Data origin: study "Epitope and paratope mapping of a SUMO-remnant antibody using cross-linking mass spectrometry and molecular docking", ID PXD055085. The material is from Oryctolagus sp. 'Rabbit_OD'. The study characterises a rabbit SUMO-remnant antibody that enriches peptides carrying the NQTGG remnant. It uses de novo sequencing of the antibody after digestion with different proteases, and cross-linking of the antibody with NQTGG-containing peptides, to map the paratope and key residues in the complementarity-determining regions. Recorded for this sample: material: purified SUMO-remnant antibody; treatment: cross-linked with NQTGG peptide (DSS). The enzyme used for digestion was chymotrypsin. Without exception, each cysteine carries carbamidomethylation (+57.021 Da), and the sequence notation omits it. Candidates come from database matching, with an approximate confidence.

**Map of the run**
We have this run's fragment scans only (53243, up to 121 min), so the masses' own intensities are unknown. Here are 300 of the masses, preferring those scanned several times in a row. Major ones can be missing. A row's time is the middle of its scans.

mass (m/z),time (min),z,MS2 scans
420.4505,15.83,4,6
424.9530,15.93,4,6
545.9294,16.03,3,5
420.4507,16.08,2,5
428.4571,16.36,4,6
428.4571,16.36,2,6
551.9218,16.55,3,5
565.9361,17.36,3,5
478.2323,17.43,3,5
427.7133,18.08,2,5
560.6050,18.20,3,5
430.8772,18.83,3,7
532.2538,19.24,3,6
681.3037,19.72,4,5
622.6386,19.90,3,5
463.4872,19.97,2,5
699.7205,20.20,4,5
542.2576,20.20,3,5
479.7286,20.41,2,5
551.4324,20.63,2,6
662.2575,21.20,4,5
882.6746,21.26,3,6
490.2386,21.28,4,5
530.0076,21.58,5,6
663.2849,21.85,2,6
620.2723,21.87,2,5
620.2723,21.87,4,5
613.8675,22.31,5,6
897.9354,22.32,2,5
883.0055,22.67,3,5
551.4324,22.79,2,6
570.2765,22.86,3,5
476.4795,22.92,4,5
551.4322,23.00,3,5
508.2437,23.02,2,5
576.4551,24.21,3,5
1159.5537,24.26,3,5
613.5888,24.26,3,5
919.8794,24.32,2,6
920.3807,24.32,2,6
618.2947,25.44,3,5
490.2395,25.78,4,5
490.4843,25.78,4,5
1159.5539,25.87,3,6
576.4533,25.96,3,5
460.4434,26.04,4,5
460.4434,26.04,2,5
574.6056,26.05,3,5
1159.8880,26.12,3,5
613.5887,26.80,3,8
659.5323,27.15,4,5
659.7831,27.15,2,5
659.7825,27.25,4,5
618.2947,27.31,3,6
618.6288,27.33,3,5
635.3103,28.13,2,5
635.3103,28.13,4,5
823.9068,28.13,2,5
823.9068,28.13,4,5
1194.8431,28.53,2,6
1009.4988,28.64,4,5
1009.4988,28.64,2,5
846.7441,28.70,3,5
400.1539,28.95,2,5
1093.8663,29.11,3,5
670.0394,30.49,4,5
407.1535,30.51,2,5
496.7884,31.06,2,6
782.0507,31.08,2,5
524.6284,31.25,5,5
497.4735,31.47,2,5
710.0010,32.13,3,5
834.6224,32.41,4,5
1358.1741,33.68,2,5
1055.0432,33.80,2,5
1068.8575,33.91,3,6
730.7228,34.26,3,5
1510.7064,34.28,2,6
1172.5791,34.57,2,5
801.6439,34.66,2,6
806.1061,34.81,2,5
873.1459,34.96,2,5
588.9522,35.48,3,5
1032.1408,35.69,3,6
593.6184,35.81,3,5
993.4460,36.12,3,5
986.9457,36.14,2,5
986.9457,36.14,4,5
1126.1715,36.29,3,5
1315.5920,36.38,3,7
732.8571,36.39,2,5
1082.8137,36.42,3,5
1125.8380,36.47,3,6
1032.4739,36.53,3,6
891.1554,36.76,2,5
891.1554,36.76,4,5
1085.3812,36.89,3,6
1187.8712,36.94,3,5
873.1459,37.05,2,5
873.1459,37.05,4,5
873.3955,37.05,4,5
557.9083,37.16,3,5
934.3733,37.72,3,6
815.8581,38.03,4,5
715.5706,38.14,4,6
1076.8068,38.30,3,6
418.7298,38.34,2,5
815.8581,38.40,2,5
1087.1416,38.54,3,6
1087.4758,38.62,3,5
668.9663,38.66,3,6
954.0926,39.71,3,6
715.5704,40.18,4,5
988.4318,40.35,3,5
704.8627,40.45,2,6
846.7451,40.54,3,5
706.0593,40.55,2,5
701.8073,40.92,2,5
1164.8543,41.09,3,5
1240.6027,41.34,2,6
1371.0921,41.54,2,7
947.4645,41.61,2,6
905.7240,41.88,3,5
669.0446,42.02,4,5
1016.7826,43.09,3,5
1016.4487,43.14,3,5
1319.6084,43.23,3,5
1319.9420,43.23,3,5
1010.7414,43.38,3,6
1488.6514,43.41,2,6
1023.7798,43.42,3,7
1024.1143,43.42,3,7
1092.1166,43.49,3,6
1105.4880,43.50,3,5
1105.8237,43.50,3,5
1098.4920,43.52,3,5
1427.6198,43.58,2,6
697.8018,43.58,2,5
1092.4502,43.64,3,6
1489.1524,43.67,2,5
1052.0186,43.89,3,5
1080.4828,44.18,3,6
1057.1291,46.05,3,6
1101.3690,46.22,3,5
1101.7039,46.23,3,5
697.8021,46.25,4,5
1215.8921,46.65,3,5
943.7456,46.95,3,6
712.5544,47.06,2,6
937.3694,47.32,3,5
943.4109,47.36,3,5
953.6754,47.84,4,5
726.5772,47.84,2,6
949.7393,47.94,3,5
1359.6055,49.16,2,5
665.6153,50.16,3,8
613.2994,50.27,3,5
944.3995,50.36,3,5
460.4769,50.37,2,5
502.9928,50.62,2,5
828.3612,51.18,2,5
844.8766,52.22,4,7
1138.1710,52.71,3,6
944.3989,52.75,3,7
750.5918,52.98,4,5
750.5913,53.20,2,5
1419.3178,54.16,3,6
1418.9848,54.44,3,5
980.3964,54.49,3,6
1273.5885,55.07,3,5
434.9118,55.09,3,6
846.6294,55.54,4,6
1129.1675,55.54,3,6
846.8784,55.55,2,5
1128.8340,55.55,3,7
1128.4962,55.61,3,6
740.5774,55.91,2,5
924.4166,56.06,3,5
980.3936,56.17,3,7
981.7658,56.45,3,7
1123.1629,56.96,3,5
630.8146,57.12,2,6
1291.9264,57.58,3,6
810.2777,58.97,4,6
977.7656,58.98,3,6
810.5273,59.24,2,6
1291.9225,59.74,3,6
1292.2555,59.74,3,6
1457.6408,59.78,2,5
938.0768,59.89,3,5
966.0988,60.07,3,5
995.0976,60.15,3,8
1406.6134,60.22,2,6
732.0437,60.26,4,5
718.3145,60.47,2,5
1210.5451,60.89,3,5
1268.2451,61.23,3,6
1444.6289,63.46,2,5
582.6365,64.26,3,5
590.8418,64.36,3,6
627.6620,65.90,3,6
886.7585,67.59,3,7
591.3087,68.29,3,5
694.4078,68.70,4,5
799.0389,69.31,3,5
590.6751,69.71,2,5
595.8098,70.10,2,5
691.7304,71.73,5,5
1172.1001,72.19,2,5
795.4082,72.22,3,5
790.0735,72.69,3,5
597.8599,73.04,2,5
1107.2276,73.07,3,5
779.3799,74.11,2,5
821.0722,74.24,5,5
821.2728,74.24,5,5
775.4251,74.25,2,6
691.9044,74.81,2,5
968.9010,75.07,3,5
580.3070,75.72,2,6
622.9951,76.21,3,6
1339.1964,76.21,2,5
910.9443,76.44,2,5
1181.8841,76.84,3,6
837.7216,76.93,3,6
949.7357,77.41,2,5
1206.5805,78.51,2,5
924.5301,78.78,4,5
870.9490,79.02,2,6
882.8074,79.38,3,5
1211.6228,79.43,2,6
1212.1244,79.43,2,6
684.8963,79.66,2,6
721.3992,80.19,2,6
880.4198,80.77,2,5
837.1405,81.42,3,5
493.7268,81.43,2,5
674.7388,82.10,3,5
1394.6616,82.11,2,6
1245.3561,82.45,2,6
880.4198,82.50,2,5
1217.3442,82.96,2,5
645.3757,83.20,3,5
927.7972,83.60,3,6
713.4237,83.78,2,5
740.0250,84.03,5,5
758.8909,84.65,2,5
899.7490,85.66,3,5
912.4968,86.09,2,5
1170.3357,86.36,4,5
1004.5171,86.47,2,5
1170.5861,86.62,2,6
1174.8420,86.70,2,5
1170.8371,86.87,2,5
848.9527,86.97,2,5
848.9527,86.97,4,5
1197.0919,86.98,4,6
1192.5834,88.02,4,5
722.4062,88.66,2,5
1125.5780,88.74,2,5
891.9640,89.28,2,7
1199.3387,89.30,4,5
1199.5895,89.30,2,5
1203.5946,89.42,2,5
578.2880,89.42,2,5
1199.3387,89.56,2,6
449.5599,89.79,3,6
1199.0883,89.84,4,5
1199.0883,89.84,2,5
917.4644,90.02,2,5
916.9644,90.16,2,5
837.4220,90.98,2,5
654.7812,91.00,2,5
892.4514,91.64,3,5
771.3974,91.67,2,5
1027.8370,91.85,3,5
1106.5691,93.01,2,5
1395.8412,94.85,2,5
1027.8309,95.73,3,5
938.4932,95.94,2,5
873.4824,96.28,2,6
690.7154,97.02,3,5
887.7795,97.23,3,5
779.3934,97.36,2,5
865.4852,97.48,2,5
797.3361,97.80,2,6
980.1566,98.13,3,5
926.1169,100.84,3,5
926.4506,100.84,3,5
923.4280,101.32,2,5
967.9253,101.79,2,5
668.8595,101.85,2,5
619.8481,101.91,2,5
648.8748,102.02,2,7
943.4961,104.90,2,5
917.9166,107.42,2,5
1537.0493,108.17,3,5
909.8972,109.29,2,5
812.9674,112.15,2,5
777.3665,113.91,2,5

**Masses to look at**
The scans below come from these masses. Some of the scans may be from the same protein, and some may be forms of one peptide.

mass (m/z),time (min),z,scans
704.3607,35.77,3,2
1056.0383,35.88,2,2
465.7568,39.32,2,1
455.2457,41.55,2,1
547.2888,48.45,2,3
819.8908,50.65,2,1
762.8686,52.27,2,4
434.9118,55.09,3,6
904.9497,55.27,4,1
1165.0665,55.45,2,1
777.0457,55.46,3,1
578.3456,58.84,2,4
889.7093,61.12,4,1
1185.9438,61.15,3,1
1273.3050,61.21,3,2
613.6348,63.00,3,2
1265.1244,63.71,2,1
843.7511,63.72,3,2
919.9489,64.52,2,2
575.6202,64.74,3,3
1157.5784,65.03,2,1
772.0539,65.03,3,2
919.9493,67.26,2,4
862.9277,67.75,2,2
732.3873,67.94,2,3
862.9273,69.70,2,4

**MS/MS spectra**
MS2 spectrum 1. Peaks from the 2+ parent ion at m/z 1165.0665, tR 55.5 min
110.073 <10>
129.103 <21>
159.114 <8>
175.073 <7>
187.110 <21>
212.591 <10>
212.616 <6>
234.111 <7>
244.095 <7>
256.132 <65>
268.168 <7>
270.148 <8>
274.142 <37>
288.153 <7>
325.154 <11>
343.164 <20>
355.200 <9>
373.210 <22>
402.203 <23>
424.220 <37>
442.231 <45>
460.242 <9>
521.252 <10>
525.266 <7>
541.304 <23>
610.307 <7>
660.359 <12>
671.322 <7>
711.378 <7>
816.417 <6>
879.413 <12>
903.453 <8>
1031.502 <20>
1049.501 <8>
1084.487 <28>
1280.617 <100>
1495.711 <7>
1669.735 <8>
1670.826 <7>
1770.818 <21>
Peak labels: 110.073 H immonium, 159.114 int. SV-CO, 175.073 b2, 187.110 int. SV, 234.111 y2, 256.132 b3-H2O, 270.148 int. PAT, 274.142 b3, 355.200 b4-H2O, 373.210 b4, 402.203 y4, 442.231 b5-H2O, 460.242 b5, 521.252 y5-H2O, 541.304 b6-H2O, 610.307 y6, 660.359 b7, 671.322 int. PVTCNV, 816.417 b9-H2O, 903.453 b10-H2O, 1031.502 b11-H2O, 1049.501 b11, 1084.487 y10, 1280.617 y12, 1495.711 y14, 1770.818 y17
Top hit: SSVVSVTSSSQPVTCNVAHPATN
Match confidence: 0.99
Close rivals: -

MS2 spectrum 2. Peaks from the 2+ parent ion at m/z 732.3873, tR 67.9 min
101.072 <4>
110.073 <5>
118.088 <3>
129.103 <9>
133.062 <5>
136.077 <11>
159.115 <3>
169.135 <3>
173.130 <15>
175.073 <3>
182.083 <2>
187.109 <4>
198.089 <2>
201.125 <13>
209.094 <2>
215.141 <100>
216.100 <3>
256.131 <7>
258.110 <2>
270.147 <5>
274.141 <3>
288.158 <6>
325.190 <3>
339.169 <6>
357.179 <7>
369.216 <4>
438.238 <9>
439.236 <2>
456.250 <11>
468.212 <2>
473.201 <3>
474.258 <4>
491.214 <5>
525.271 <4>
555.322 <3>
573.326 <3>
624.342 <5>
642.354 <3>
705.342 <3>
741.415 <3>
Peak labels: 101.072 Q immonium, 118.088 y1, 159.115 int. SV-CO, 173.130 a2, 175.073 int. SS, 187.109 int. SV, 198.089 int. SQ-H2O, 201.125 b2, 215.141 y2, 216.100 int. SQ, 256.131 int. SSV-H2O, 270.147 b3-H2O, 274.141 int. SSV, 288.158 b3, 325.190 y3-H2O, 357.179 b4-H2O, 456.250 b5-H2O, 474.258 b5, 555.322 b6-H2O, 573.326 b6, 642.354 b7-H2O, 705.342 y7, 741.415 b8-H2O
Top hit: SLSSVVSVTSSSQPV
Match confidence: 0.99
Close rivals: -

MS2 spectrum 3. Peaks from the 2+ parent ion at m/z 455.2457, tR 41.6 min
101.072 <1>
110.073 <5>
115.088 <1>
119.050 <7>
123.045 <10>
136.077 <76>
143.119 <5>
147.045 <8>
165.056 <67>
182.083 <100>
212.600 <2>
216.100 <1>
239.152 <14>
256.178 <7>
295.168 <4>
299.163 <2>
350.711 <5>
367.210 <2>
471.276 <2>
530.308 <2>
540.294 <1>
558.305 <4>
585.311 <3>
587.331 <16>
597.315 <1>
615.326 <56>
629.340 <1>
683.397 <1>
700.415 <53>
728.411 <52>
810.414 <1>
Peak labels: 101.072 Q immonium, 136.077 Y immonium, 182.083 y1, 216.100 int. QS, 239.152 b2-NH3, 256.178 b2, 295.168 y2, 299.163 b6-H2O++, 367.210 b3-NH3, 471.276 b4, 530.308 a5, 540.294 b5-H2O, 558.305 b5, 587.331 a6, 597.315 b6-H2O, 615.326 b6, 700.415 a7, 728.411 b7, 810.414 y7
Top hit: VRQSSGLY
Match confidence: 0.99
Close rivals: -

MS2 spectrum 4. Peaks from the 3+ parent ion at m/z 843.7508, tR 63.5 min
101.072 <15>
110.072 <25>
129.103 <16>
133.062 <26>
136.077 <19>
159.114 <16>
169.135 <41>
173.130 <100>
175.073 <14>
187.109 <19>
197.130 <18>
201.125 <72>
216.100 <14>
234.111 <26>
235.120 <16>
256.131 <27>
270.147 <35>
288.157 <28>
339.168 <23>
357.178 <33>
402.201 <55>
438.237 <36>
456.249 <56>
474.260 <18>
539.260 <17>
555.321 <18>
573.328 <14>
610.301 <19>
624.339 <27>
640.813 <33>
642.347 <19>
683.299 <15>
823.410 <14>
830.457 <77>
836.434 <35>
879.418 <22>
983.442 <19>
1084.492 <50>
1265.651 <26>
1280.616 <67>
Relative to scan 1, this peptide measures about 200.11 Da heavier. Shared peaks include that scan's y2, y4, y6, y10 and y12. Shifted by that mass: that scan's b3 to 474.260 (b5 here), b4 to 573.328 (b6 here).
Peak labels: 101.072 Q immonium, 110.072 H immonium, 133.062 y1, 159.114 int. SV-CO, 169.135 int. PV-CO, 173.130 a2, 175.073 int. SS, 187.109 int. SV, 197.130 int. PV, 201.125 b2, 216.100 y2-H2O, 234.111 y2, 235.120 int. HP, 270.147 b3-H2O, 288.157 b3, 357.178 b4-H2O, 402.201 y4, 456.249 b5-H2O, 474.260 b5, 539.260 y5, 555.321 b6-H2O, 573.328 b6, 610.301 y6, 640.813 y12++, 642.347 b7-H2O, 823.410 y8, 983.442 y9, 1084.492 y10, 1280.616 y12
Top hit: SLSSVVSVTSSSQPVTCNVAHPATN
Match confidence: 0.99
Close rivals: -

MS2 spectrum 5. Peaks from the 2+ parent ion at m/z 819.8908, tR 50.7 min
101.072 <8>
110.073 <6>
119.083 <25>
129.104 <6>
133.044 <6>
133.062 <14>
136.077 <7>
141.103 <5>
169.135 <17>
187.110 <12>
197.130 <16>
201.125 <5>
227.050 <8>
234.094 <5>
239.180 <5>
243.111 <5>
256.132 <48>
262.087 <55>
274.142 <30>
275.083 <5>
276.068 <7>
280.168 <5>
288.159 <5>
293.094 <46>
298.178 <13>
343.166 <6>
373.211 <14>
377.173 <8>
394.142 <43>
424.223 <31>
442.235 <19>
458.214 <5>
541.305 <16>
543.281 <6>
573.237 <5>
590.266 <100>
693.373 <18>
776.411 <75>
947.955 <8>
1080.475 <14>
Compared with scan 1, this peptide measures about 690.35 Da lighter. The peaks in common include scan 1's b3 and b4. Moved by the same mass: that scan's y10 to 394.142 (y3 here), y12 to 590.266 (y5 here), y17 to 1080.475 (y10 here).
Peak labels: 101.072 Q immonium, 133.044 C(cam) immonium, 133.062 y1, 169.135 int. PV-CO, 187.110 int. SV, 197.130 int. PV, 201.125 int. VT, 234.094 int. TC-CO, 256.132 b3-H2O, 262.087 int. TC, 274.142 b3, 275.083 y2-H2O, 276.068 y2-NH3, 280.168 int. PVT-H2O, 288.159 int. SVT, 293.094 y2, 298.178 int. PVT, 373.211 b4, 394.142 y3, 442.235 b5-H2O, 458.214 int. PVTC, 541.305 b6-H2O, 573.237 y5-NH3, 590.266 y5, 1080.475 y10
Top hit: SSVVSVTSSSQPVTCN
Match confidence: 0.90
Close rivals: -

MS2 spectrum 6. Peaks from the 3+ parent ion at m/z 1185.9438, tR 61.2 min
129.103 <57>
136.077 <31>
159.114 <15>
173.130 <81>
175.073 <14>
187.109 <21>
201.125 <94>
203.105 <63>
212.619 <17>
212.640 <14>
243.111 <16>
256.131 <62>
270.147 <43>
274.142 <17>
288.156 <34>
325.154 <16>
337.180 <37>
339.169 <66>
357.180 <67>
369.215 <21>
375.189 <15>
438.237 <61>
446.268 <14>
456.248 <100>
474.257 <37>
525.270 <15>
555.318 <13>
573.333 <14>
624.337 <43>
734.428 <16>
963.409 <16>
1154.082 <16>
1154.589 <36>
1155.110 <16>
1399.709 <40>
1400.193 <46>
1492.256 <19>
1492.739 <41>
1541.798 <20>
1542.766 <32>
Against scan 4, the neutral mass is about 1026.58 Da heavier. Recurring here: that scan's b2, b3, b5 and b6. Shifted by that mass, divided by the ion's charge: that scan's y12++ to 1154.082 (y22++ here).
Peak labels: 159.114 int. SV-CO, 173.130 a2, 175.073 int. SS, 187.109 int. SV, 201.125 b2, 203.105 y2, 256.131 y3-H2O, 270.147 b3-H2O, 274.142 y3, 288.156 b3, 357.180 b4-H2O, 369.215 int. TVAP, 375.189 b4, 446.268 a5, 456.248 b5-H2O, 474.257 b5, 555.318 b6-H2O, 573.333 b6, 1154.082 y22++, 1154.589 y22++ isotope, 1492.256 y29++, 1541.798 b30++
Top hit: SLSSVVSVTSSSQPVTCNVAHPATNTKVDKTVAPS
Match confidence: 0.90
Close rivals: -

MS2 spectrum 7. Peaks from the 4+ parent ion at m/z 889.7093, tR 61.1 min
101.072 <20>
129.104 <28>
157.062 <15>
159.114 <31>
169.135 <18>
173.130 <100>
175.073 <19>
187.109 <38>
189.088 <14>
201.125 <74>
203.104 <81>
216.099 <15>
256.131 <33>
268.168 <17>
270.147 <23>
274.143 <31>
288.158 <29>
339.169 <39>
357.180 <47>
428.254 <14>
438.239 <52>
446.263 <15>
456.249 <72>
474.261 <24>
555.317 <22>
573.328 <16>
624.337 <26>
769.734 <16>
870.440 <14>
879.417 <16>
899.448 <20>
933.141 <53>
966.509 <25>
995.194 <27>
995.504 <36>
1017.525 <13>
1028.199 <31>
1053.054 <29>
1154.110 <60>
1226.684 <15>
Same neutral mass as scan 6, at another charge and at about the same time. Shared peaks include that scan's b2, b3, b5, b6, y2 and y3.
Peak labels: 101.072 Q immonium, 157.062 int. SS-H2O, 159.114 int. SV-CO, 173.130 a2, 175.073 int. SS, 187.109 int. SV, 189.088 int. TS, 201.125 b2, 203.104 y2, 216.099 int. SQ, 256.131 y3-H2O, 268.168 int. VAP, 270.147 b3-H2O, 274.143 y3, 288.158 b3, 357.180 b4-H2O, 446.263 a5, 456.249 b5-H2O, 474.261 b5, 555.317 b6-H2O, 573.328 b6, 769.734 y22+++, 870.440 y25+++, 899.448 y26+++, 933.141 y27+++, 1028.199 b30+++, 1154.110 y22++
Top hit: SLSSVVSVTSSSQPVTCNVAHPATNTKVDKTVAPS
Match confidence: 0.90
Close rivals: -

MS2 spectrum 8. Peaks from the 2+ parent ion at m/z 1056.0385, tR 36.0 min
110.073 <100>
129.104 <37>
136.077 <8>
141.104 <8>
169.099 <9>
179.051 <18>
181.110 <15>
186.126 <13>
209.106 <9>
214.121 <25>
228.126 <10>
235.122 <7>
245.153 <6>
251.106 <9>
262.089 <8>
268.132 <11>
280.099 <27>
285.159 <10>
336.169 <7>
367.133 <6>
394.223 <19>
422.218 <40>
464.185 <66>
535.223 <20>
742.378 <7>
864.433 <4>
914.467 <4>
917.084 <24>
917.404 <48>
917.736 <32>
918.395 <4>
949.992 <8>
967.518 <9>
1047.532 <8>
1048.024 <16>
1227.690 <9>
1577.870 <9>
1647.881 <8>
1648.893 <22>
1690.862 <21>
Peak labels: 110.073 H immonium, 141.104 int. PA-CO, 169.099 int. PA, 179.051 y1, 181.110 int. AH-CO, 186.126 a2, 209.106 int. AH, 214.121 b2, 235.122 int. HP, 262.089 y2-H2O, 268.132 b3-NH3, 280.099 y2, 285.159 b3, 367.133 y3, 394.223 a4, 422.218 b4, 464.185 y4, 535.223 y5, 1047.532 p-NH3++, 1048.024 p-NH3++ isotope, 1647.881 b16
Top hit: NVAHPATNTKVDKTVAPSTC
Match confidence: 0.90
Close rivals: -

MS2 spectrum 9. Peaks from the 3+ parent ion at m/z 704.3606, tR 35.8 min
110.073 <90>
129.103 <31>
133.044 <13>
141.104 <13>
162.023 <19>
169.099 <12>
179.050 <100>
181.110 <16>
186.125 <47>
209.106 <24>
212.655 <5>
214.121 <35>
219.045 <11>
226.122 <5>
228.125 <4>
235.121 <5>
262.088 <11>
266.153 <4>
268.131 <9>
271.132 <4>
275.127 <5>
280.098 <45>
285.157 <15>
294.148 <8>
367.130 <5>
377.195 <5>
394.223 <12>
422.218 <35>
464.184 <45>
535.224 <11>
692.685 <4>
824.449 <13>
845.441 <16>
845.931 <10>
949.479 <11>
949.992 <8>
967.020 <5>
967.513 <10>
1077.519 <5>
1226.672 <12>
Same neutral mass as scan 8, in a different charge state and at about the same time. Recurring here: that scan's b2, b3, b4, y1, y2, y3, y4 and y5.
Peak labels: 110.073 H immonium, 133.044 C(cam) immonium, 141.104 int. PA-CO, 169.099 int. PA, 179.050 y1, 181.110 int. AH-CO, 186.125 a2, 209.106 int. AH, 214.121 b2, 235.121 int. HP, 262.088 y2-H2O, 268.131 b3-NH3, 280.098 y2, 285.157 b3, 367.130 y3, 377.195 int. AHPA, 394.223 a4, 422.218 b4, 464.184 y4, 535.224 y5, 824.449 b16++, 845.441 y16++, 949.479 y18++, 967.020 b19++, 1077.519 y10
Top hit: NVAHPATNTKVDKTVAPSTC
Match confidence: 0.90
Close rivals: -

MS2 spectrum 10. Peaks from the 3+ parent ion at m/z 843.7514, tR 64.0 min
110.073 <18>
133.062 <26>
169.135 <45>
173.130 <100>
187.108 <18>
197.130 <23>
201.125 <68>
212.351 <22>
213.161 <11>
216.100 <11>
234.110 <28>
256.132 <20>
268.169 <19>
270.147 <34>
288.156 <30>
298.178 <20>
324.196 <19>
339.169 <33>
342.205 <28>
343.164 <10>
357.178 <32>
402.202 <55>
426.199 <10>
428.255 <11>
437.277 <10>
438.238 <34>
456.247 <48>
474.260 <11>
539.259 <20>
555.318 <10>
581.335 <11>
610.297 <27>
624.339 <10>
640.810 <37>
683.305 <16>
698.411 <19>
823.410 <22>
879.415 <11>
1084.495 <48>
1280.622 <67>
The same precursor as scan 4. The peaks in common include scan 4's y2, y4, y5, y6, y8, y10, y12 and y12++.
Peak labels: 110.073 H immonium, 133.062 y1, 169.135 int. PV-CO, 173.130 a2, 187.108 int. SV, 197.130 int. PV, 201.125 b2, 216.100 y2-H2O, 234.110 y2, 270.147 b3-H2O, 288.156 b3, 298.178 int. PVT, 357.178 b4-H2O, 402.202 y4, 456.247 b5-H2O, 474.260 b5, 539.259 y5, 555.318 b6-H2O, 610.297 y6, 640.810 y12++, 823.410 y8, 1084.495 y10, 1280.622 y12
Top hit: SLSSVVSVTSSSQPVTCNVAHPATN
Match confidence: 0.90
Close rivals: -

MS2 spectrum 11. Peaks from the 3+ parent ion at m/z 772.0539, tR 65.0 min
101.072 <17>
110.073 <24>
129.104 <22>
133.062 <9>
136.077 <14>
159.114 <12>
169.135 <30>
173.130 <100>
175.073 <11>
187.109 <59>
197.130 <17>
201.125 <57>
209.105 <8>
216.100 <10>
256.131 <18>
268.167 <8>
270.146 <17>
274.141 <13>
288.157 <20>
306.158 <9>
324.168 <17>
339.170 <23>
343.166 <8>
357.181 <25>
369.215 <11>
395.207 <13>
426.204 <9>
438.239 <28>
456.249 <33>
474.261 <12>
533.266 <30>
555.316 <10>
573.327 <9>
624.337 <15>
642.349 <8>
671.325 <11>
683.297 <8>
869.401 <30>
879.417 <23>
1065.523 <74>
Compared with scan 4, this peptide measures about 215.09 Da lighter. Shared peaks include scan 4's b2, b3, b5 and b6. Shifted by that mass: that scan's y4 to 187.109 (y2 here), y5 to 324.168 (y3 here), y6 to 395.207 (y4 here), y10 to 869.401 (y8 here), y12 to 1065.523 (y10 here).
Peak labels: 101.072 Q immonium, 110.073 H immonium, 169.135 int. PV-CO, 173.130 a2, 175.073 int. SS, 187.109 y2, 197.130 int. PV, 201.125 b2, 209.105 int. AH, 216.100 int. SQ, 256.131 int. SSV-H2O, 270.146 b3-H2O, 274.141 int. SSV, 288.157 b3, 306.158 y3-H2O, 324.168 y3, 357.181 b4-H2O, 395.207 y4, 456.249 b5-H2O, 474.261 b5, 533.266 y10++, 555.316 b6-H2O, 573.327 b6, 642.349 b7-H2O, 671.325 int. PVTCNV, 869.401 y8, 1065.523 y10
Top hit: SLSSVVSVTSSSQPVTCNVAHPA
Match confidence: 0.90
Close rivals: -

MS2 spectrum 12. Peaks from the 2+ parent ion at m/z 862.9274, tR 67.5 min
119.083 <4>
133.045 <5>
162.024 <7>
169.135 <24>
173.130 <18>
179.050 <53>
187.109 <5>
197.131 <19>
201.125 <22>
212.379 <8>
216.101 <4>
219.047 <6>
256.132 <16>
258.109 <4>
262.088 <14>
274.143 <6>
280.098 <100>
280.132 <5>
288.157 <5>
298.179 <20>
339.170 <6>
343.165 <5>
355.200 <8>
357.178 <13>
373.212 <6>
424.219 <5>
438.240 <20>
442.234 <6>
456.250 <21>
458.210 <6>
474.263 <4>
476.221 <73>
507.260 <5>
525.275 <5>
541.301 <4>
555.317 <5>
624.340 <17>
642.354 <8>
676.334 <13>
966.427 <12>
Against scan 2, the neutral mass is about 261.08 Da heavier. Recurring here: that scan's b2, b3 and b5. Shifted by that mass: scan 2's y2 to 476.221 (y4 here), y7 to 966.427 (y9 here).
Peak labels: 133.045 C(cam) immonium, 169.135 int. PV-CO, 173.130 a2, 179.050 y1, 187.109 int. SV, 197.131 int. PV, 201.125 b2, 216.101 int. SQ, 256.132 int. SSV-H2O, 262.088 y2-H2O, 274.143 int. SSV, 280.098 y2, 288.157 b3, 298.179 int. PVT, 357.178 b4-H2O, 373.212 int. SSVV, 456.250 b5-H2O, 458.210 y4-H2O, 474.263 b5, 476.221 y4, 555.317 b6-H2O, 642.354 b7-H2O, 966.427 y9
Top hit: SLSSVVSVTSSSQPVTC
Match confidence: 0.90
Close rivals: -

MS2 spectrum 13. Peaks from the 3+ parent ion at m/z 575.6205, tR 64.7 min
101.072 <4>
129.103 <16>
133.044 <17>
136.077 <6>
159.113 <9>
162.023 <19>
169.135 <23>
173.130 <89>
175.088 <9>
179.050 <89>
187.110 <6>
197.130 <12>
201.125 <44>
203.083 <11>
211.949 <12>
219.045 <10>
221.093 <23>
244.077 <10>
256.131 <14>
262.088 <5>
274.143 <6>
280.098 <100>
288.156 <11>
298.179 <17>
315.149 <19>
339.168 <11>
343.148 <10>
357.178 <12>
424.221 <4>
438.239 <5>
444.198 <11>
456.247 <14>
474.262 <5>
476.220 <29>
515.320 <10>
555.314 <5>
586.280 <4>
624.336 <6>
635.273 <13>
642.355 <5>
Same neutral mass as scan 12, in a different charge state, but 3 min earlier. The peaks in common include scan 12's b2, b3, b5, y1, y2 and y4.
Peak labels: 101.072 Q immonium, 133.044 C(cam) immonium, 159.113 int. SV-CO, 169.135 int. PV-CO, 173.130 a2, 179.050 y1, 187.110 int. SV, 197.130 int. PV, 201.125 b2, 256.131 int. SSV-H2O, 262.088 y2-H2O, 274.143 int. SSV, 280.098 y2, 288.156 b3, 298.179 int. PVT, 357.178 b4-H2O, 456.247 b5-H2O, 474.262 b5, 476.220 y4, 555.314 b6-H2O, 642.355 b7-H2O
Top hit: SLSSVVSVTSSSQPVTC
Match confidence: 0.90
Close rivals: -

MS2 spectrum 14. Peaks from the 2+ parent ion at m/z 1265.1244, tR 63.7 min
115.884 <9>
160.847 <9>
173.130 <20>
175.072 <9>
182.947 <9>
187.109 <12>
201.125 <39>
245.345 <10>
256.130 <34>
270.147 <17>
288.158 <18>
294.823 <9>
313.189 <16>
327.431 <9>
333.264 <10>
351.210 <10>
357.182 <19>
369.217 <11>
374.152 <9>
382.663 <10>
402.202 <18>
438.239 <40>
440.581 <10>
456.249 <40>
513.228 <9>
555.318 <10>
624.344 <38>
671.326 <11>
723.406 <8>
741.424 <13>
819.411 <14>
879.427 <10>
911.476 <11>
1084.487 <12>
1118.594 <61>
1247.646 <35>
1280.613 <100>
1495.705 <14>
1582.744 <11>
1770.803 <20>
Same neutral mass as scan 10, at another charge and at about the same time. Shared peaks include scan 10's b2, b3, y4, y10 and y12.
Peak labels: 173.130 a2, 175.072 int. SS, 187.109 int. SV, 201.125 b2, 270.147 b3-H2O, 288.158 b3, 357.182 b4-H2O, 374.152 int. CNV, 402.202 y4, 456.249 b5-H2O, 555.318 b6-H2O, 671.326 int. PVTCNV, 741.424 b8-H2O, 1084.487 y10, 1280.613 y12, 1495.705 y14, 1582.744 y15, 1770.803 y17
Top hit: SLSSVVSVTSSSQPVTCNVAHPATN
Match confidence: 0.90
Close rivals: -

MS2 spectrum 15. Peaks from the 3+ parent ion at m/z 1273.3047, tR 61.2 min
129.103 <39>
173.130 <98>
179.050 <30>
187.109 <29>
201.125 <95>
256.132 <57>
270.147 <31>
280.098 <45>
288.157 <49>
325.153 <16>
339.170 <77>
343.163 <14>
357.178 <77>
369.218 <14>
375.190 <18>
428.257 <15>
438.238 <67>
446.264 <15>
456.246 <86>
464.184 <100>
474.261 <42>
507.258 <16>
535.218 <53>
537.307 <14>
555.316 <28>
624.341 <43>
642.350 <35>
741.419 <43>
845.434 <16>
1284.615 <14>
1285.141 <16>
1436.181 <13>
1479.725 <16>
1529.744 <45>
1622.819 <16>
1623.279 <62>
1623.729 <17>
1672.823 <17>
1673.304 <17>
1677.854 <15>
Against scan 6, this peptide measures about 262.08 Da heavier. Recurring here: that scan's b2, b3, b4 and b5. Moved by the same mass, divided by the ion's charge: scan 6's y22++ to 1285.141 (y24++ here), y29++ to 1623.279 (y31++ here).
Peak labels: 173.130 a2, 179.050 y1, 187.109 int. SV, 201.125 b2, 256.132 int. APS, 270.147 b3-H2O, 280.098 y2, 288.157 b3, 357.178 b4-H2O, 369.218 int. TVAP, 375.190 b4, 446.264 a5, 456.246 b5-H2O, 464.184 y4, 474.261 b5, 535.218 y5, 555.316 b6-H2O, 642.350 b7-H2O, 741.419 b8-H2O, 845.434 y16++, 1285.141 y24++, 1436.181 y27++, 1479.725 y28++, 1623.279 y31++, 1672.823 y32++, 1677.854 b33++
Top hit: SLSSVVSVTSSSQPVTCN(deam)VAHPATNTKVDKTVAPSTC
Match confidence: 0.70
Close rivals: SLSSVVSVTSSSQPVTCNVAHPATNTKVDKTVAPSTC via the M+1 peak (0.10)
Deamidation and a 13C precursor both add about 1 Da.

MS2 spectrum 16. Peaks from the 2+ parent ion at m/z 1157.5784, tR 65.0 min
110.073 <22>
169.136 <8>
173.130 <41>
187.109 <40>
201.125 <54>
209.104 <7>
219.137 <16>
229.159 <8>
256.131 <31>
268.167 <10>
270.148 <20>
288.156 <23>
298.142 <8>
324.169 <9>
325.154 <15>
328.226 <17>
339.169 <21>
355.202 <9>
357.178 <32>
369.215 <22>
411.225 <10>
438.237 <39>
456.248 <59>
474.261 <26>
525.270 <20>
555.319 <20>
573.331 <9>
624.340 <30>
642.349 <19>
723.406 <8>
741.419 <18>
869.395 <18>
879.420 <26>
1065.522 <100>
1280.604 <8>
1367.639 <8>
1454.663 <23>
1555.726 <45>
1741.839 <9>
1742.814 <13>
The same neutral mass as scan 11, at another charge and at about the same time. Shared peaks include that scan's b2, b3, b5, b6, y2, y3, y8 and y10.
Peak labels: 110.073 H immonium, 173.130 a2, 187.109 y2, 201.125 b2, 209.104 int. AH, 270.148 b3-H2O, 288.156 b3, 324.169 y3, 357.178 b4-H2O, 456.248 b5-H2O, 474.261 b5, 555.319 b6-H2O, 573.331 b6, 642.349 b7-H2O, 741.419 b8-H2O, 869.395 y8, 1065.522 y10, 1280.604 y12, 1367.639 y13, 1454.663 y14, 1555.726 y15, 1741.839 y17
Top hit: SLSSVVSVTSSSQPVTCNVAHPA
Match confidence: 0.99
Close rivals: -

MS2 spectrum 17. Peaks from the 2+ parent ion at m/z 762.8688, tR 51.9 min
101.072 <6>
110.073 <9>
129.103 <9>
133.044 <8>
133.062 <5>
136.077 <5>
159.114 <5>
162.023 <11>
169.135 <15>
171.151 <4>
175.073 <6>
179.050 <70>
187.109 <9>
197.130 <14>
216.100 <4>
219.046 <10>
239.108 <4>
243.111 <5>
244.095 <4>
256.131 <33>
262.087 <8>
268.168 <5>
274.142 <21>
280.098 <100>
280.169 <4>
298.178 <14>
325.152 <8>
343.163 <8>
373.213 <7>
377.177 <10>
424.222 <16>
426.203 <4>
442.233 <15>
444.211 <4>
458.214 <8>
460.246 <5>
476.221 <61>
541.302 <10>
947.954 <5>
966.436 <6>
Against scan 5, this peptide measures about 114.04 Da lighter. Recurring here: that scan's b3 and b4. Shifted by that mass: that scan's y2 to 179.050 (y1 here), y3 to 280.098 (y2 here), y5 to 476.221 (y4 here), y10 to 966.436 (y9 here).
Peak labels: 101.072 Q immonium, 133.044 C(cam) immonium, 159.114 int. SV-CO, 169.135 int. PV-CO, 175.073 b2, 179.050 y1, 187.109 int. SV, 197.130 int. PV, 216.100 int. SQ, 256.131 b3-H2O, 262.087 y2-H2O, 274.142 b3, 280.098 y2, 280.169 int. PVT-H2O, 298.178 int. PVT, 373.213 b4, 442.233 b5-H2O, 458.214 y4-H2O, 460.246 b5, 476.221 y4, 541.302 b6-H2O, 966.436 y9
Top hit: SSVVSVTSSSQPVTC
Match confidence: 0.99
Close rivals: -

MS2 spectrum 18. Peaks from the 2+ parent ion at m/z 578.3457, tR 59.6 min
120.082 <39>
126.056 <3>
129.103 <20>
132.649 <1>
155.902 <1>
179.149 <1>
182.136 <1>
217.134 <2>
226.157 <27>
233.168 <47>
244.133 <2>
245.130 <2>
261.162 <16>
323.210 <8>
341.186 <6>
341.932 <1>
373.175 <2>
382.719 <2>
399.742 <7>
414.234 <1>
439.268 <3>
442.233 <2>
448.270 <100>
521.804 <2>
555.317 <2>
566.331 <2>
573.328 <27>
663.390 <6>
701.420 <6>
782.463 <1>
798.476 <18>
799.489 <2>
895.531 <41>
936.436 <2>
Peak labels: 120.082 F immonium, 217.134 int. FP-CO, 226.157 int. PK, 233.168 a2, 244.133 int. KD, 245.130 int. FP, 261.162 b2, 323.210 int. PPK, 341.186 int. PKD, 399.742 y7++, 439.268 y8-H2O++, 442.233 int. PKDT, 448.270 y8++, 521.804 y9++, 555.317 y5-H2O, 566.331 int. PKPKD, 573.328 y5, 663.390 b6-NH3, 701.420 y6, 798.476 y7, 895.531 y8
Top hit: IFPPKPKDTL
Match confidence: 0.99
Close rivals: -

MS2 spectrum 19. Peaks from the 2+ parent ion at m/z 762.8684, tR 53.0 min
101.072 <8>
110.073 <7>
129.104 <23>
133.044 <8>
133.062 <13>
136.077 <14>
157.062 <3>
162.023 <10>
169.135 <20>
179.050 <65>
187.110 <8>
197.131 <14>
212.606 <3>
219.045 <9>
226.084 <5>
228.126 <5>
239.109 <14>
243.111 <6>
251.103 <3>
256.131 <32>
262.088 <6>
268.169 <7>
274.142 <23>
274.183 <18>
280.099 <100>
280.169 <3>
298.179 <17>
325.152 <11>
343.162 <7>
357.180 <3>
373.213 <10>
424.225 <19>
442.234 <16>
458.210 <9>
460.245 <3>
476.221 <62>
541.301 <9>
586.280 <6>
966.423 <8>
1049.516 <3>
Same precursor as scan 17. Recurring here: scan 17's b3, b4, b5, y1, y2, y4 and y9.
Peak labels: 101.072 Q immonium, 133.044 C(cam) immonium, 157.062 b2-H2O, 169.135 int. PV-CO, 179.050 y1, 187.110 int. SV, 197.131 int. PV, 256.131 b3-H2O, 262.088 y2-H2O, 274.142 b3, 280.099 y2, 280.169 int. PVT-H2O, 298.179 int. PVT, 373.213 b4, 442.234 b5-H2O, 458.210 y4-H2O, 460.245 b5, 476.221 y4, 541.301 b6-H2O, 966.423 y9, 1049.516 b11
Top hit: SSVVSVTSSSQPVTC
Match confidence: 0.99
Close rivals: -

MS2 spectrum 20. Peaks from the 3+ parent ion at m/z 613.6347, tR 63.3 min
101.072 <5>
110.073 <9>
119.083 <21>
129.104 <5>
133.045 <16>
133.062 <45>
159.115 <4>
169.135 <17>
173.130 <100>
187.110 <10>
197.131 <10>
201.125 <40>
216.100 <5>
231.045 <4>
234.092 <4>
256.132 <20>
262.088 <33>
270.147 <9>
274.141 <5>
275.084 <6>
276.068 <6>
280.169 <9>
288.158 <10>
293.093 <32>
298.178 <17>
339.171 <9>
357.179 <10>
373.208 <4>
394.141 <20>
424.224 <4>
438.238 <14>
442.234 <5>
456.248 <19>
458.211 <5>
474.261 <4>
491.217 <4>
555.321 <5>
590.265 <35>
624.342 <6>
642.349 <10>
Compared with scan 12, the neutral mass is about 114.04 Da heavier. Recurring here: scan 12's b2, b3 and b5. Moved by the same mass: that scan's y1 to 293.093 (y2 here), y2 to 394.141 (y3 here), y4 to 590.265 (y5 here).
Peak labels: 101.072 Q immonium, 133.045 C(cam) immonium, 133.062 y1, 159.115 int. SV-CO, 169.135 int. PV-CO, 173.130 a2, 187.110 int. SV, 197.131 int. PV, 201.125 b2, 216.100 int. SQ, 234.092 int. TC-CO, 256.132 int. SSV-H2O, 262.088 int. TC, 270.147 b3-H2O, 274.141 int. SSV, 275.084 y2-H2O, 276.068 y2-NH3, 280.169 int. PVT-H2O, 288.158 b3, 293.093 y2, 298.178 int. PVT, 357.179 b4-H2O, 373.208 int. SSVV, 394.141 y3, 456.248 b5-H2O, 458.211 int. PVTC, 474.261 b5, 555.321 b6-H2O, 590.265 y5, 642.349 b7-H2O
Top hit: SLSSVVSVTSSSQPVTCN
Match confidence: 0.90
Close rivals: -

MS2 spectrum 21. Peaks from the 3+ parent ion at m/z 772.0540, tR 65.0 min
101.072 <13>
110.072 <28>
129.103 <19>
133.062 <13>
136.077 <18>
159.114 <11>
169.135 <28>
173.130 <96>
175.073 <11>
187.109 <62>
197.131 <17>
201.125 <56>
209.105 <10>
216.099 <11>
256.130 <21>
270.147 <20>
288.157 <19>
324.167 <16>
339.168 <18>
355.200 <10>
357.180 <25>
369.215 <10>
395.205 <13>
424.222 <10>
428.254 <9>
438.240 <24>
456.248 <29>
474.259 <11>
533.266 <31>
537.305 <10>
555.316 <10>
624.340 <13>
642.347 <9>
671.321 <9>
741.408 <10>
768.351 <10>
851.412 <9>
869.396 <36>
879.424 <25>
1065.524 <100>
Same precursor as scan 11 and at about the same time. Shared peaks include scan 11's b3, b5, y2, y3, y4, y8, y10 and y10++.
Peak labels: 101.072 Q immonium, 110.072 H immonium, 169.135 int. PV-CO, 173.130 a2, 175.073 int. SS, 187.109 y2, 197.131 int. PV, 201.125 b2, 209.105 int. AH, 216.099 int. SQ, 270.147 b3-H2O, 288.157 b3, 324.167 y3, 357.180 b4-H2O, 395.205 y4, 456.248 b5-H2O, 474.259 b5, 533.266 y10++, 555.316 b6-H2O, 642.347 b7-H2O, 671.321 int. PVTCNV, 768.351 y7, 869.396 y8, 1065.524 y10
Top hit: SLSSVVSVTSSSQPVTCNVAHPA
Match confidence: 0.90
Close rivals: -

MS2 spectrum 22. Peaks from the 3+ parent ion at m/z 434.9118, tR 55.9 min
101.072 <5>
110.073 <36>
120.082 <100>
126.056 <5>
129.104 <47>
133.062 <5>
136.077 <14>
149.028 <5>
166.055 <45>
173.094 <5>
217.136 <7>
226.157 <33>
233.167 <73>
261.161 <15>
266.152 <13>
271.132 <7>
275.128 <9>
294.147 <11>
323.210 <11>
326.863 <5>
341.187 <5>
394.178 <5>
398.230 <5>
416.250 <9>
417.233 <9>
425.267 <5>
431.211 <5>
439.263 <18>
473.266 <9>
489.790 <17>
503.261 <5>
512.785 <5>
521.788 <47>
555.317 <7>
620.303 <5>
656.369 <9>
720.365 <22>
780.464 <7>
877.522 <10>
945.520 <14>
Compared with scan 18, this peptide measures about 147.04 Da heavier. Shared peaks include that scan's b2. Shifted by that mass, divided by the ion's charge: scan 18's y5 to 720.365 (y6 here), y7 to 945.520 (y8 here), y7++ to 473.266 (y8++ here), y8++ to 521.788 (y9++ here).
Peak labels: 120.082 F immonium, 166.055 y1, 226.157 int. PK, 233.167 a2, 261.161 b2, 323.210 int. PPK, 341.187 int. PKD, 473.266 y8++, 489.790 y9-CH4SO++, 512.785 y9-H2O++, 521.788 y9++, 555.317 int. PKDTL, 656.369 y6-CH4SO, 720.365 y6, 945.520 y8
Top hit: IFPPKPKDTLM(ox)
Match confidence: 0.90
Close rivals: -

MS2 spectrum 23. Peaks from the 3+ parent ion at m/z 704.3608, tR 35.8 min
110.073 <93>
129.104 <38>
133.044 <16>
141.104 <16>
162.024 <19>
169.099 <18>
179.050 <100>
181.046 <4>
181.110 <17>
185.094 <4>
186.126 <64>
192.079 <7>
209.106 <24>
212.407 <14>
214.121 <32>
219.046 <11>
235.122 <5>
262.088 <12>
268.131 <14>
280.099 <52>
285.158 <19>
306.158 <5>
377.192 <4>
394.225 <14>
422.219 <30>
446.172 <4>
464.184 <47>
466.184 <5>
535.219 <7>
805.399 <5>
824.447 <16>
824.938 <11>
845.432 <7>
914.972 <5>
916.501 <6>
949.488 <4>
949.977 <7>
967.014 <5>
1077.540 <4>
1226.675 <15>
The same precursor as scan 9 and at about the same time. Recurring here: that scan's b19++, y1, y2, y4, y5, y10, y16++ and y18++.
Peak labels: 110.073 H immonium, 133.044 C(cam) immonium, 141.104 int. PA-CO, 169.099 int. PA, 179.050 y1, 181.110 int. AH-CO, 185.094 int. PS, 186.126 a2, 209.106 int. AH, 214.121 b2, 235.122 int. HP, 262.088 y2-H2O, 268.131 b3-NH3, 280.099 y2, 285.158 b3, 306.158 int. AHP, 394.225 a4, 422.219 b4, 446.172 y4-H2O, 464.184 y4, 535.219 y5, 805.399 b8, 824.447 b16++, 845.432 y16++, 916.501 b18++, 949.488 y18++, 967.014 b19++, 1077.540 y10
Top hit: NVAHPATNTKVDKTVAPSTC
Match confidence: 0.90
Close rivals: -

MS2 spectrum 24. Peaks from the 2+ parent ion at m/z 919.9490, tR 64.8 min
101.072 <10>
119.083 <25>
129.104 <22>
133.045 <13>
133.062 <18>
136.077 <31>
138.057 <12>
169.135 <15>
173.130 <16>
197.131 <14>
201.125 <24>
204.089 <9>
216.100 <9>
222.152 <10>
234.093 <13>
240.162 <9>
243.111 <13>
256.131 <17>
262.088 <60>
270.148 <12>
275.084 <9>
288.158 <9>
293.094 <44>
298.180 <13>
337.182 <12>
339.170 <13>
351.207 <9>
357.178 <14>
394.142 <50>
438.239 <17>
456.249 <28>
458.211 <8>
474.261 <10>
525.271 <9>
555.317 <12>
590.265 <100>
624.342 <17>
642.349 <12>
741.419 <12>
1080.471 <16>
Same neutral mass as scan 20, in a different charge state, but 2 min later. Recurring here: that scan's b2, b3, b5, y1, y2, y3 and y5.
Peak labels: 101.072 Q immonium, 133.045 C(cam) immonium, 133.062 y1, 169.135 int. PV-CO, 173.130 a2, 197.131 int. PV, 201.125 b2, 216.100 int. SQ, 234.093 int. TC-CO, 262.088 int. TC, 270.148 b3-H2O, 275.084 y2-H2O, 288.158 b3, 293.094 y2, 298.180 int. PVT, 357.178 b4-H2O, 394.142 y3, 456.249 b5-H2O, 458.211 int. PVTC, 474.261 b5, 555.317 b6-H2O, 590.265 y5, 642.349 b7-H2O, 741.419 b8-H2O, 1080.471 y10
Top hit: SLSSVVSVTSSSQPVTCN
Match confidence: 0.90
Close rivals: -

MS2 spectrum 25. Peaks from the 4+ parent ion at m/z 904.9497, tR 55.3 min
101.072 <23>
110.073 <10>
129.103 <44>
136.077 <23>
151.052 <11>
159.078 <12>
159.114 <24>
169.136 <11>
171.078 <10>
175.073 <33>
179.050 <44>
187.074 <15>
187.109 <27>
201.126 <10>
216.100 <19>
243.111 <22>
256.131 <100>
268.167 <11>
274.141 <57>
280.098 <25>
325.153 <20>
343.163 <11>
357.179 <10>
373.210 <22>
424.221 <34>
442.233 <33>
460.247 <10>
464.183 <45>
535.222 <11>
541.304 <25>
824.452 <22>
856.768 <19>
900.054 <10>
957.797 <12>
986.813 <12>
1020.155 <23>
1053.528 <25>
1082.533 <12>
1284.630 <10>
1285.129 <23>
Against scan 1, the neutral mass is about 1287.65 Da heavier. The peaks in common include that scan's b2, b3, b4 and b5.
Peak labels: 101.072 Q immonium, 110.073 H immonium, 159.114 int. SV-CO, 175.073 b2, 179.050 y1, 187.109 int. SV, 201.126 int. VT, 216.100 int. SQ, 256.131 b3-H2O, 268.167 int. VAP, 274.141 b3, 280.098 y2, 357.179 int. APST, 373.210 b4, 442.233 b5-H2O, 460.247 b5, 464.183 y4, 535.222 y5, 541.304 b6-H2O, 856.768 y24+++, 1020.155 y29+++, 1284.630 y24++, 1285.129 y24++ isotope
Top hit: SSVVSVTSSSQPVTCNVAHPATNTKVDKTVAPSTC
Match confidence: 0.90
Close rivals: -

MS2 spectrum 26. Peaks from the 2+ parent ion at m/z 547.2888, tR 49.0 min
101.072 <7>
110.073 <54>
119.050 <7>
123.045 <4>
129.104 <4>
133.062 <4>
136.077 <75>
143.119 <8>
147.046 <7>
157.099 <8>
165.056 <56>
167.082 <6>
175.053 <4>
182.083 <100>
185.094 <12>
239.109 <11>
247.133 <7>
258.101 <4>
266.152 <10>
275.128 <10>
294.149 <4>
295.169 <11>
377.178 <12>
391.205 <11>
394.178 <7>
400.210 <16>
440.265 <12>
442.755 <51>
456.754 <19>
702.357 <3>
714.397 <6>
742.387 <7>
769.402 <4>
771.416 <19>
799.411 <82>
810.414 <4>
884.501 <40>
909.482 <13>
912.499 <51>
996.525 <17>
Compared with scan 3, this peptide measures about 184.09 Da heavier. Shared peaks include that scan's y1, y2 and y7. Shifted by that mass: that scan's b2 to 440.265 (b4 here), b5 to 742.387 (b7 here), b6 to 799.411 (b8 here), b7 to 912.499 (b9 here).
Peak labels: 101.072 Q immonium, 136.077 Y immonium, 157.099 a2, 167.082 b2-H2O, 182.083 y1, 185.094 b2, 266.152 b3-H2O, 295.169 y2, 391.205 b8-H2O++, 400.210 b8++, 440.265 b4, 456.754 b9++, 714.397 a7, 742.387 b7, 771.416 a8, 799.411 b8, 810.414 y7, 884.501 a9, 909.482 y8, 912.499 b9, 996.525 y9
Top hit: PSVRQSSGLY
Match confidence: 0.99
Close rivals: -

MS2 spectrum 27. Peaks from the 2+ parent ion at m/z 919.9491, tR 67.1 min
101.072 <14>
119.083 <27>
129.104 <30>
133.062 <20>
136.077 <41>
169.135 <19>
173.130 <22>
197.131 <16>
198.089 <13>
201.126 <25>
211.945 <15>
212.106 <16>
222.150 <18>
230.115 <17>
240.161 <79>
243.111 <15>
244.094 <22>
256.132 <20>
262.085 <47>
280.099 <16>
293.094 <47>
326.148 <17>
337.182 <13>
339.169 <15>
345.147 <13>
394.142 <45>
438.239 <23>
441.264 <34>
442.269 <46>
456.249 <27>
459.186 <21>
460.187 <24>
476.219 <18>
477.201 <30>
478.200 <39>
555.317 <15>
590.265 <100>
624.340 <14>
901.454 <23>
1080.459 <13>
Same precursor as scan 24, but 2 min later. The peaks in common include that scan's b2, y1, y2, y3 and y5.
Peak labels: 101.072 Q immonium, 133.062 y1, 173.130 a2, 201.126 b2, 293.094 y2, 394.142 y3, 456.249 b5-H2O, 555.317 b6-H2O, 590.265 y5
Top hit: SLSSVVSVTSSSQPVTCN
Match confidence: 0.90
Close rivals: -

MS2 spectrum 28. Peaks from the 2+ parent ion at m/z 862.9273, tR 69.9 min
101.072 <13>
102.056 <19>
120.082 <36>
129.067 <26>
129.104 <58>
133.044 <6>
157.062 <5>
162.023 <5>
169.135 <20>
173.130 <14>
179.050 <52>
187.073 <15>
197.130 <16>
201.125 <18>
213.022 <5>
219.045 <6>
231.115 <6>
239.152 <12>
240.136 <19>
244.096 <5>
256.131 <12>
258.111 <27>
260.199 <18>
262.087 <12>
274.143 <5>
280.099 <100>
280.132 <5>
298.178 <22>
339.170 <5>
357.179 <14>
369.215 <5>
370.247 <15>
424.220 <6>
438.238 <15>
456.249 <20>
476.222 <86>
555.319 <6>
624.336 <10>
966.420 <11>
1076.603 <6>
Same precursor as scan 12, but 2 min later. Recurring here: scan 12's b2, y1, y2, y4 and y9.
Peak labels: 101.072 Q immonium, 133.044 C(cam) immonium, 169.135 int. PV-CO, 173.130 a2, 179.050 y1, 197.130 int. PV, 201.125 b2, 256.131 int. SSV-H2O, 262.087 y2-H2O, 274.143 int. SSV, 280.099 y2, 298.178 int. PVT, 357.179 b4-H2O, 456.249 b5-H2O, 476.222 y4, 555.319 b6-H2O, 966.420 y9
Top hit: SLSSVVSVTSSSQPVTC
Match confidence: 0.90
Close rivals: -

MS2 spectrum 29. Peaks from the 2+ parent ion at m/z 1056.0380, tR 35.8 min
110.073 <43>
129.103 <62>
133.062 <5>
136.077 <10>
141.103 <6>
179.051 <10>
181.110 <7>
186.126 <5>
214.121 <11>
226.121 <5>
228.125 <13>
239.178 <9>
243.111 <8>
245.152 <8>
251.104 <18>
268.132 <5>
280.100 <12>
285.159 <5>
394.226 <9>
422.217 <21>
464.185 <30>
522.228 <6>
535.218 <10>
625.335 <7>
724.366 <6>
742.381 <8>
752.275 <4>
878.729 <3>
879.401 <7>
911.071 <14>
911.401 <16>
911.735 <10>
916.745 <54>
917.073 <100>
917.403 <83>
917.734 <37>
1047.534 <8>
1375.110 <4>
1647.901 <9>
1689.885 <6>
The same neutral mass as scan 23, in a different charge state and at about the same time. The peaks in common include that scan's b2, b3, b4, y1, y2 and y4.
Peak labels: 110.073 H immonium, 179.051 y1, 186.126 a2, 214.121 b2, 268.132 b3-NH3, 280.100 y2, 285.159 b3, 394.226 a4, 422.217 b4, 464.185 y4, 1047.534 p-NH3++, 1647.901 b16
Top hit: NVAHPATNTKVDKTVAPSTC
Match confidence: 0.90
Close rivals: -

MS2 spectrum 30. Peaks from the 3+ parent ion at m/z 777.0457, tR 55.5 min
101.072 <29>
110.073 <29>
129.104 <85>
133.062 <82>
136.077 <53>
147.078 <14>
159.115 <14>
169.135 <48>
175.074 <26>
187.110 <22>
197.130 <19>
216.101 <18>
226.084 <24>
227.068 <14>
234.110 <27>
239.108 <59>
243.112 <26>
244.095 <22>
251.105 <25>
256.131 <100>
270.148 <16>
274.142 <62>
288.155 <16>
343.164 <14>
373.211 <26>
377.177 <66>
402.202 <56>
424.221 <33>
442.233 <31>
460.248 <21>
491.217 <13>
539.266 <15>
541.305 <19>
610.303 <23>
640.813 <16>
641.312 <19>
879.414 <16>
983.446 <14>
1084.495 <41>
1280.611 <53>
The same neutral mass as scan 1, in a different charge state and at about the same time. The peaks in common include that scan's b3, b4, b5, y2, y4, y6, y10 and y12.
Peak labels: 101.072 Q immonium, 110.073 H immonium, 133.062 y1, 147.078 a2, 159.115 int. SV-CO, 169.135 int. PV-CO, 175.074 b2, 187.110 int. SV, 197.130 int. PV, 216.101 y2-H2O, 234.110 y2, 256.131 b3-H2O, 270.148 int. PAT, 274.142 b3, 373.211 b4, 402.202 y4, 442.233 b5-H2O, 460.248 b5, 539.266 y5, 541.305 b6-H2O, 610.303 y6, 640.813 y12++, 641.312 y12++ isotope, 983.446 y9, 1084.495 y10, 1280.611 y12
Top hit: SSVVSVTSSSQPVTCNVAHPATN
Match confidence: 0.99
Close rivals: -

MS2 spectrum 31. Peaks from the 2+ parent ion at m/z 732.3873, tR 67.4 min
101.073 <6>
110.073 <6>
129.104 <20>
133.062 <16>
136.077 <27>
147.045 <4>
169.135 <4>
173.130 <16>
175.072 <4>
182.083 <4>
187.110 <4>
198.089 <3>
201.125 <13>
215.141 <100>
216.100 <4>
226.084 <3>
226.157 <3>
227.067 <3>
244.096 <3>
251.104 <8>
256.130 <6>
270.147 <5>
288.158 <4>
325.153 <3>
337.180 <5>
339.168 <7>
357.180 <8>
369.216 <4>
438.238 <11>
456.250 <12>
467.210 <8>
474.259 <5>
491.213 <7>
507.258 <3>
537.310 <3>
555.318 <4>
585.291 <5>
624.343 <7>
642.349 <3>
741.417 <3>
Same precursor as scan 2. Shared peaks include that scan's b2, b3, b5 and y2.
Peak labels: 173.130 a2, 175.072 int. SS, 187.110 int. SV, 198.089 int. SQ-H2O, 201.125 b2, 215.141 y2, 216.100 int. SQ, 270.147 b3-H2O, 288.158 b3, 357.180 b4-H2O, 456.250 b5-H2O, 474.259 b5, 555.318 b6-H2O, 642.349 b7-H2O, 741.417 b8-H2O
Top hit: SLSSVVSVTSSSQPV
Match confidence: 0.90
Close rivals: -

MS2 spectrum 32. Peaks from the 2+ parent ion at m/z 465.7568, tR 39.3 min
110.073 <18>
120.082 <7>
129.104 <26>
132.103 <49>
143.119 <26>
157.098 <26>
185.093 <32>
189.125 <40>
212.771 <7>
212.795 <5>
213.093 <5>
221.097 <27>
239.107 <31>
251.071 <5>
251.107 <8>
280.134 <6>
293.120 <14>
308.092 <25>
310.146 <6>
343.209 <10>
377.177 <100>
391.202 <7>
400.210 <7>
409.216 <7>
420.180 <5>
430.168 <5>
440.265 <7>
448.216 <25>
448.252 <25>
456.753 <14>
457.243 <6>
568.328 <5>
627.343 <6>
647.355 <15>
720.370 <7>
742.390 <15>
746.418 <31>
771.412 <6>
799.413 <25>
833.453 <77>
Against scan 26, this peptide measures about 163.06 Da lighter. Recurring here: scan 26's b2, b4, b7, b8 and b8++. Moved by the same mass: scan 26's y2 to 132.103 (y1 here), y7 to 647.355 (y6 here), y8 to 746.418 (y7 here), y9 to 833.453 (y8 here).
Peak labels: 132.103 y1, 157.098 a2, 185.093 b2, 189.125 y2, 343.209 int. SVR, 391.202 b8-H2O++, 400.210 b8++, 440.265 b4, 456.753 p-H2O++, 457.243 p-NH3++, 568.328 b5, 647.355 y6, 742.390 b7, 746.418 y7, 771.412 a8, 799.413 b8, 833.453 y8
Top hit: PSVRQSSGL
Match confidence: 0.99
Close rivals: -

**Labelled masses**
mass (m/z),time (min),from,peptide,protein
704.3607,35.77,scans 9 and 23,NVAHPATNTKVDKTVAPSTC,Ig gamma chain C region (P01870)
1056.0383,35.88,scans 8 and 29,NVAHPATNTKVDKTVAPSTC,Ig gamma chain C region (P01870)
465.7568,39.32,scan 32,PSVRQSSGL,Ig gamma chain C region (P01870)
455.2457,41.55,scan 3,VRQSSGLY,Ig gamma chain C region (P01870)
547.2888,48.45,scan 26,PSVRQSSGLY,Ig gamma chain C region (P01870)
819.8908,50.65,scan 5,SSVVSVTSSSQPVTCN,Ig gamma chain C region (P01870)
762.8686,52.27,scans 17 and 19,SSVVSVTSSSQPVTC,Ig gamma chain C region (P01870)
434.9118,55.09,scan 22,IFPPKPKDTLM(ox),Ig gamma chain C region (P01870)
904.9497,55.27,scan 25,SSVVSVTSSSQPVTCNVAHPATNTKVDKTVAPSTC,Ig gamma chain C region (P01870)
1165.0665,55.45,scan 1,SSVVSVTSSSQPVTCNVAHPATN,Ig gamma chain C region (P01870)
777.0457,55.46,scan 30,SSVVSVTSSSQPVTCNVAHPATN,Ig gamma chain C region (P01870)
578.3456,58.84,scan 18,IFPPKPKDTL,Ig gamma chain C region (P01870)
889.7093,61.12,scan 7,SLSSVVSVTSSSQPVTCNVAHPATNTKVDKTVAPS,Ig gamma chain C region (P01870)
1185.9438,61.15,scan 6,SLSSVVSVTSSSQPVTCNVAHPATNTKVDKTVAPS,Ig gamma chain C region (P01870)
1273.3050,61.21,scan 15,SLSSVVSVTSSSQPVTCN(deam)VAHPATNTKVDKTVAPSTC (uncertain),Ig gamma chain C region (P01870)
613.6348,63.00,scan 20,SLSSVVSVTSSSQPVTCN,Ig gamma chain C region (P01870)
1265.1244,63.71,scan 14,SLSSVVSVTSSSQPVTCNVAHPATN,Ig gamma chain C region (P01870)
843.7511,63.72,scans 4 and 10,SLSSVVSVTSSSQPVTCNVAHPATN,Ig gamma chain C region (P01870)
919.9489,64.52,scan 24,SLSSVVSVTSSSQPVTCN,Ig gamma chain C region (P01870)
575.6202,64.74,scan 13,SLSSVVSVTSSSQPVTC,Ig gamma chain C region (P01870)
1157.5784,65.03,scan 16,SLSSVVSVTSSSQPVTCNVAHPA,Ig gamma chain C region (P01870)
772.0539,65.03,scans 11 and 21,SLSSVVSVTSSSQPVTCNVAHPA,Ig gamma chain C region (P01870)
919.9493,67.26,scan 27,SLSSVVSVTSSSQPVTCN,Ig gamma chain C region (P01870)
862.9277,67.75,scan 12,SLSSVVSVTSSSQPVTC,Ig gamma chain C region (P01870)
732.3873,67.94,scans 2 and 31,SLSSVVSVTSSSQPV,Ig gamma chain C region (P01870)
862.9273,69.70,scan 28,SLSSVVSVTSSSQPVTC,Ig gamma chain C region (P01870)

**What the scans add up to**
- Scans 1, 2, 3, 4, 5, 6, 7, 8, 9, 10, 11, 12, 13, 14, 15, 16, 17, 18, 19, 20, 21, 22, 23, 24, 25, 26, 27, 28, 29, 30, 31 and 32: 17 peptides of Ig gamma chain C region (P01870, Oryctolagus cuniculus). These scans cover residues 54-100 and 118-128 of its 323 residues.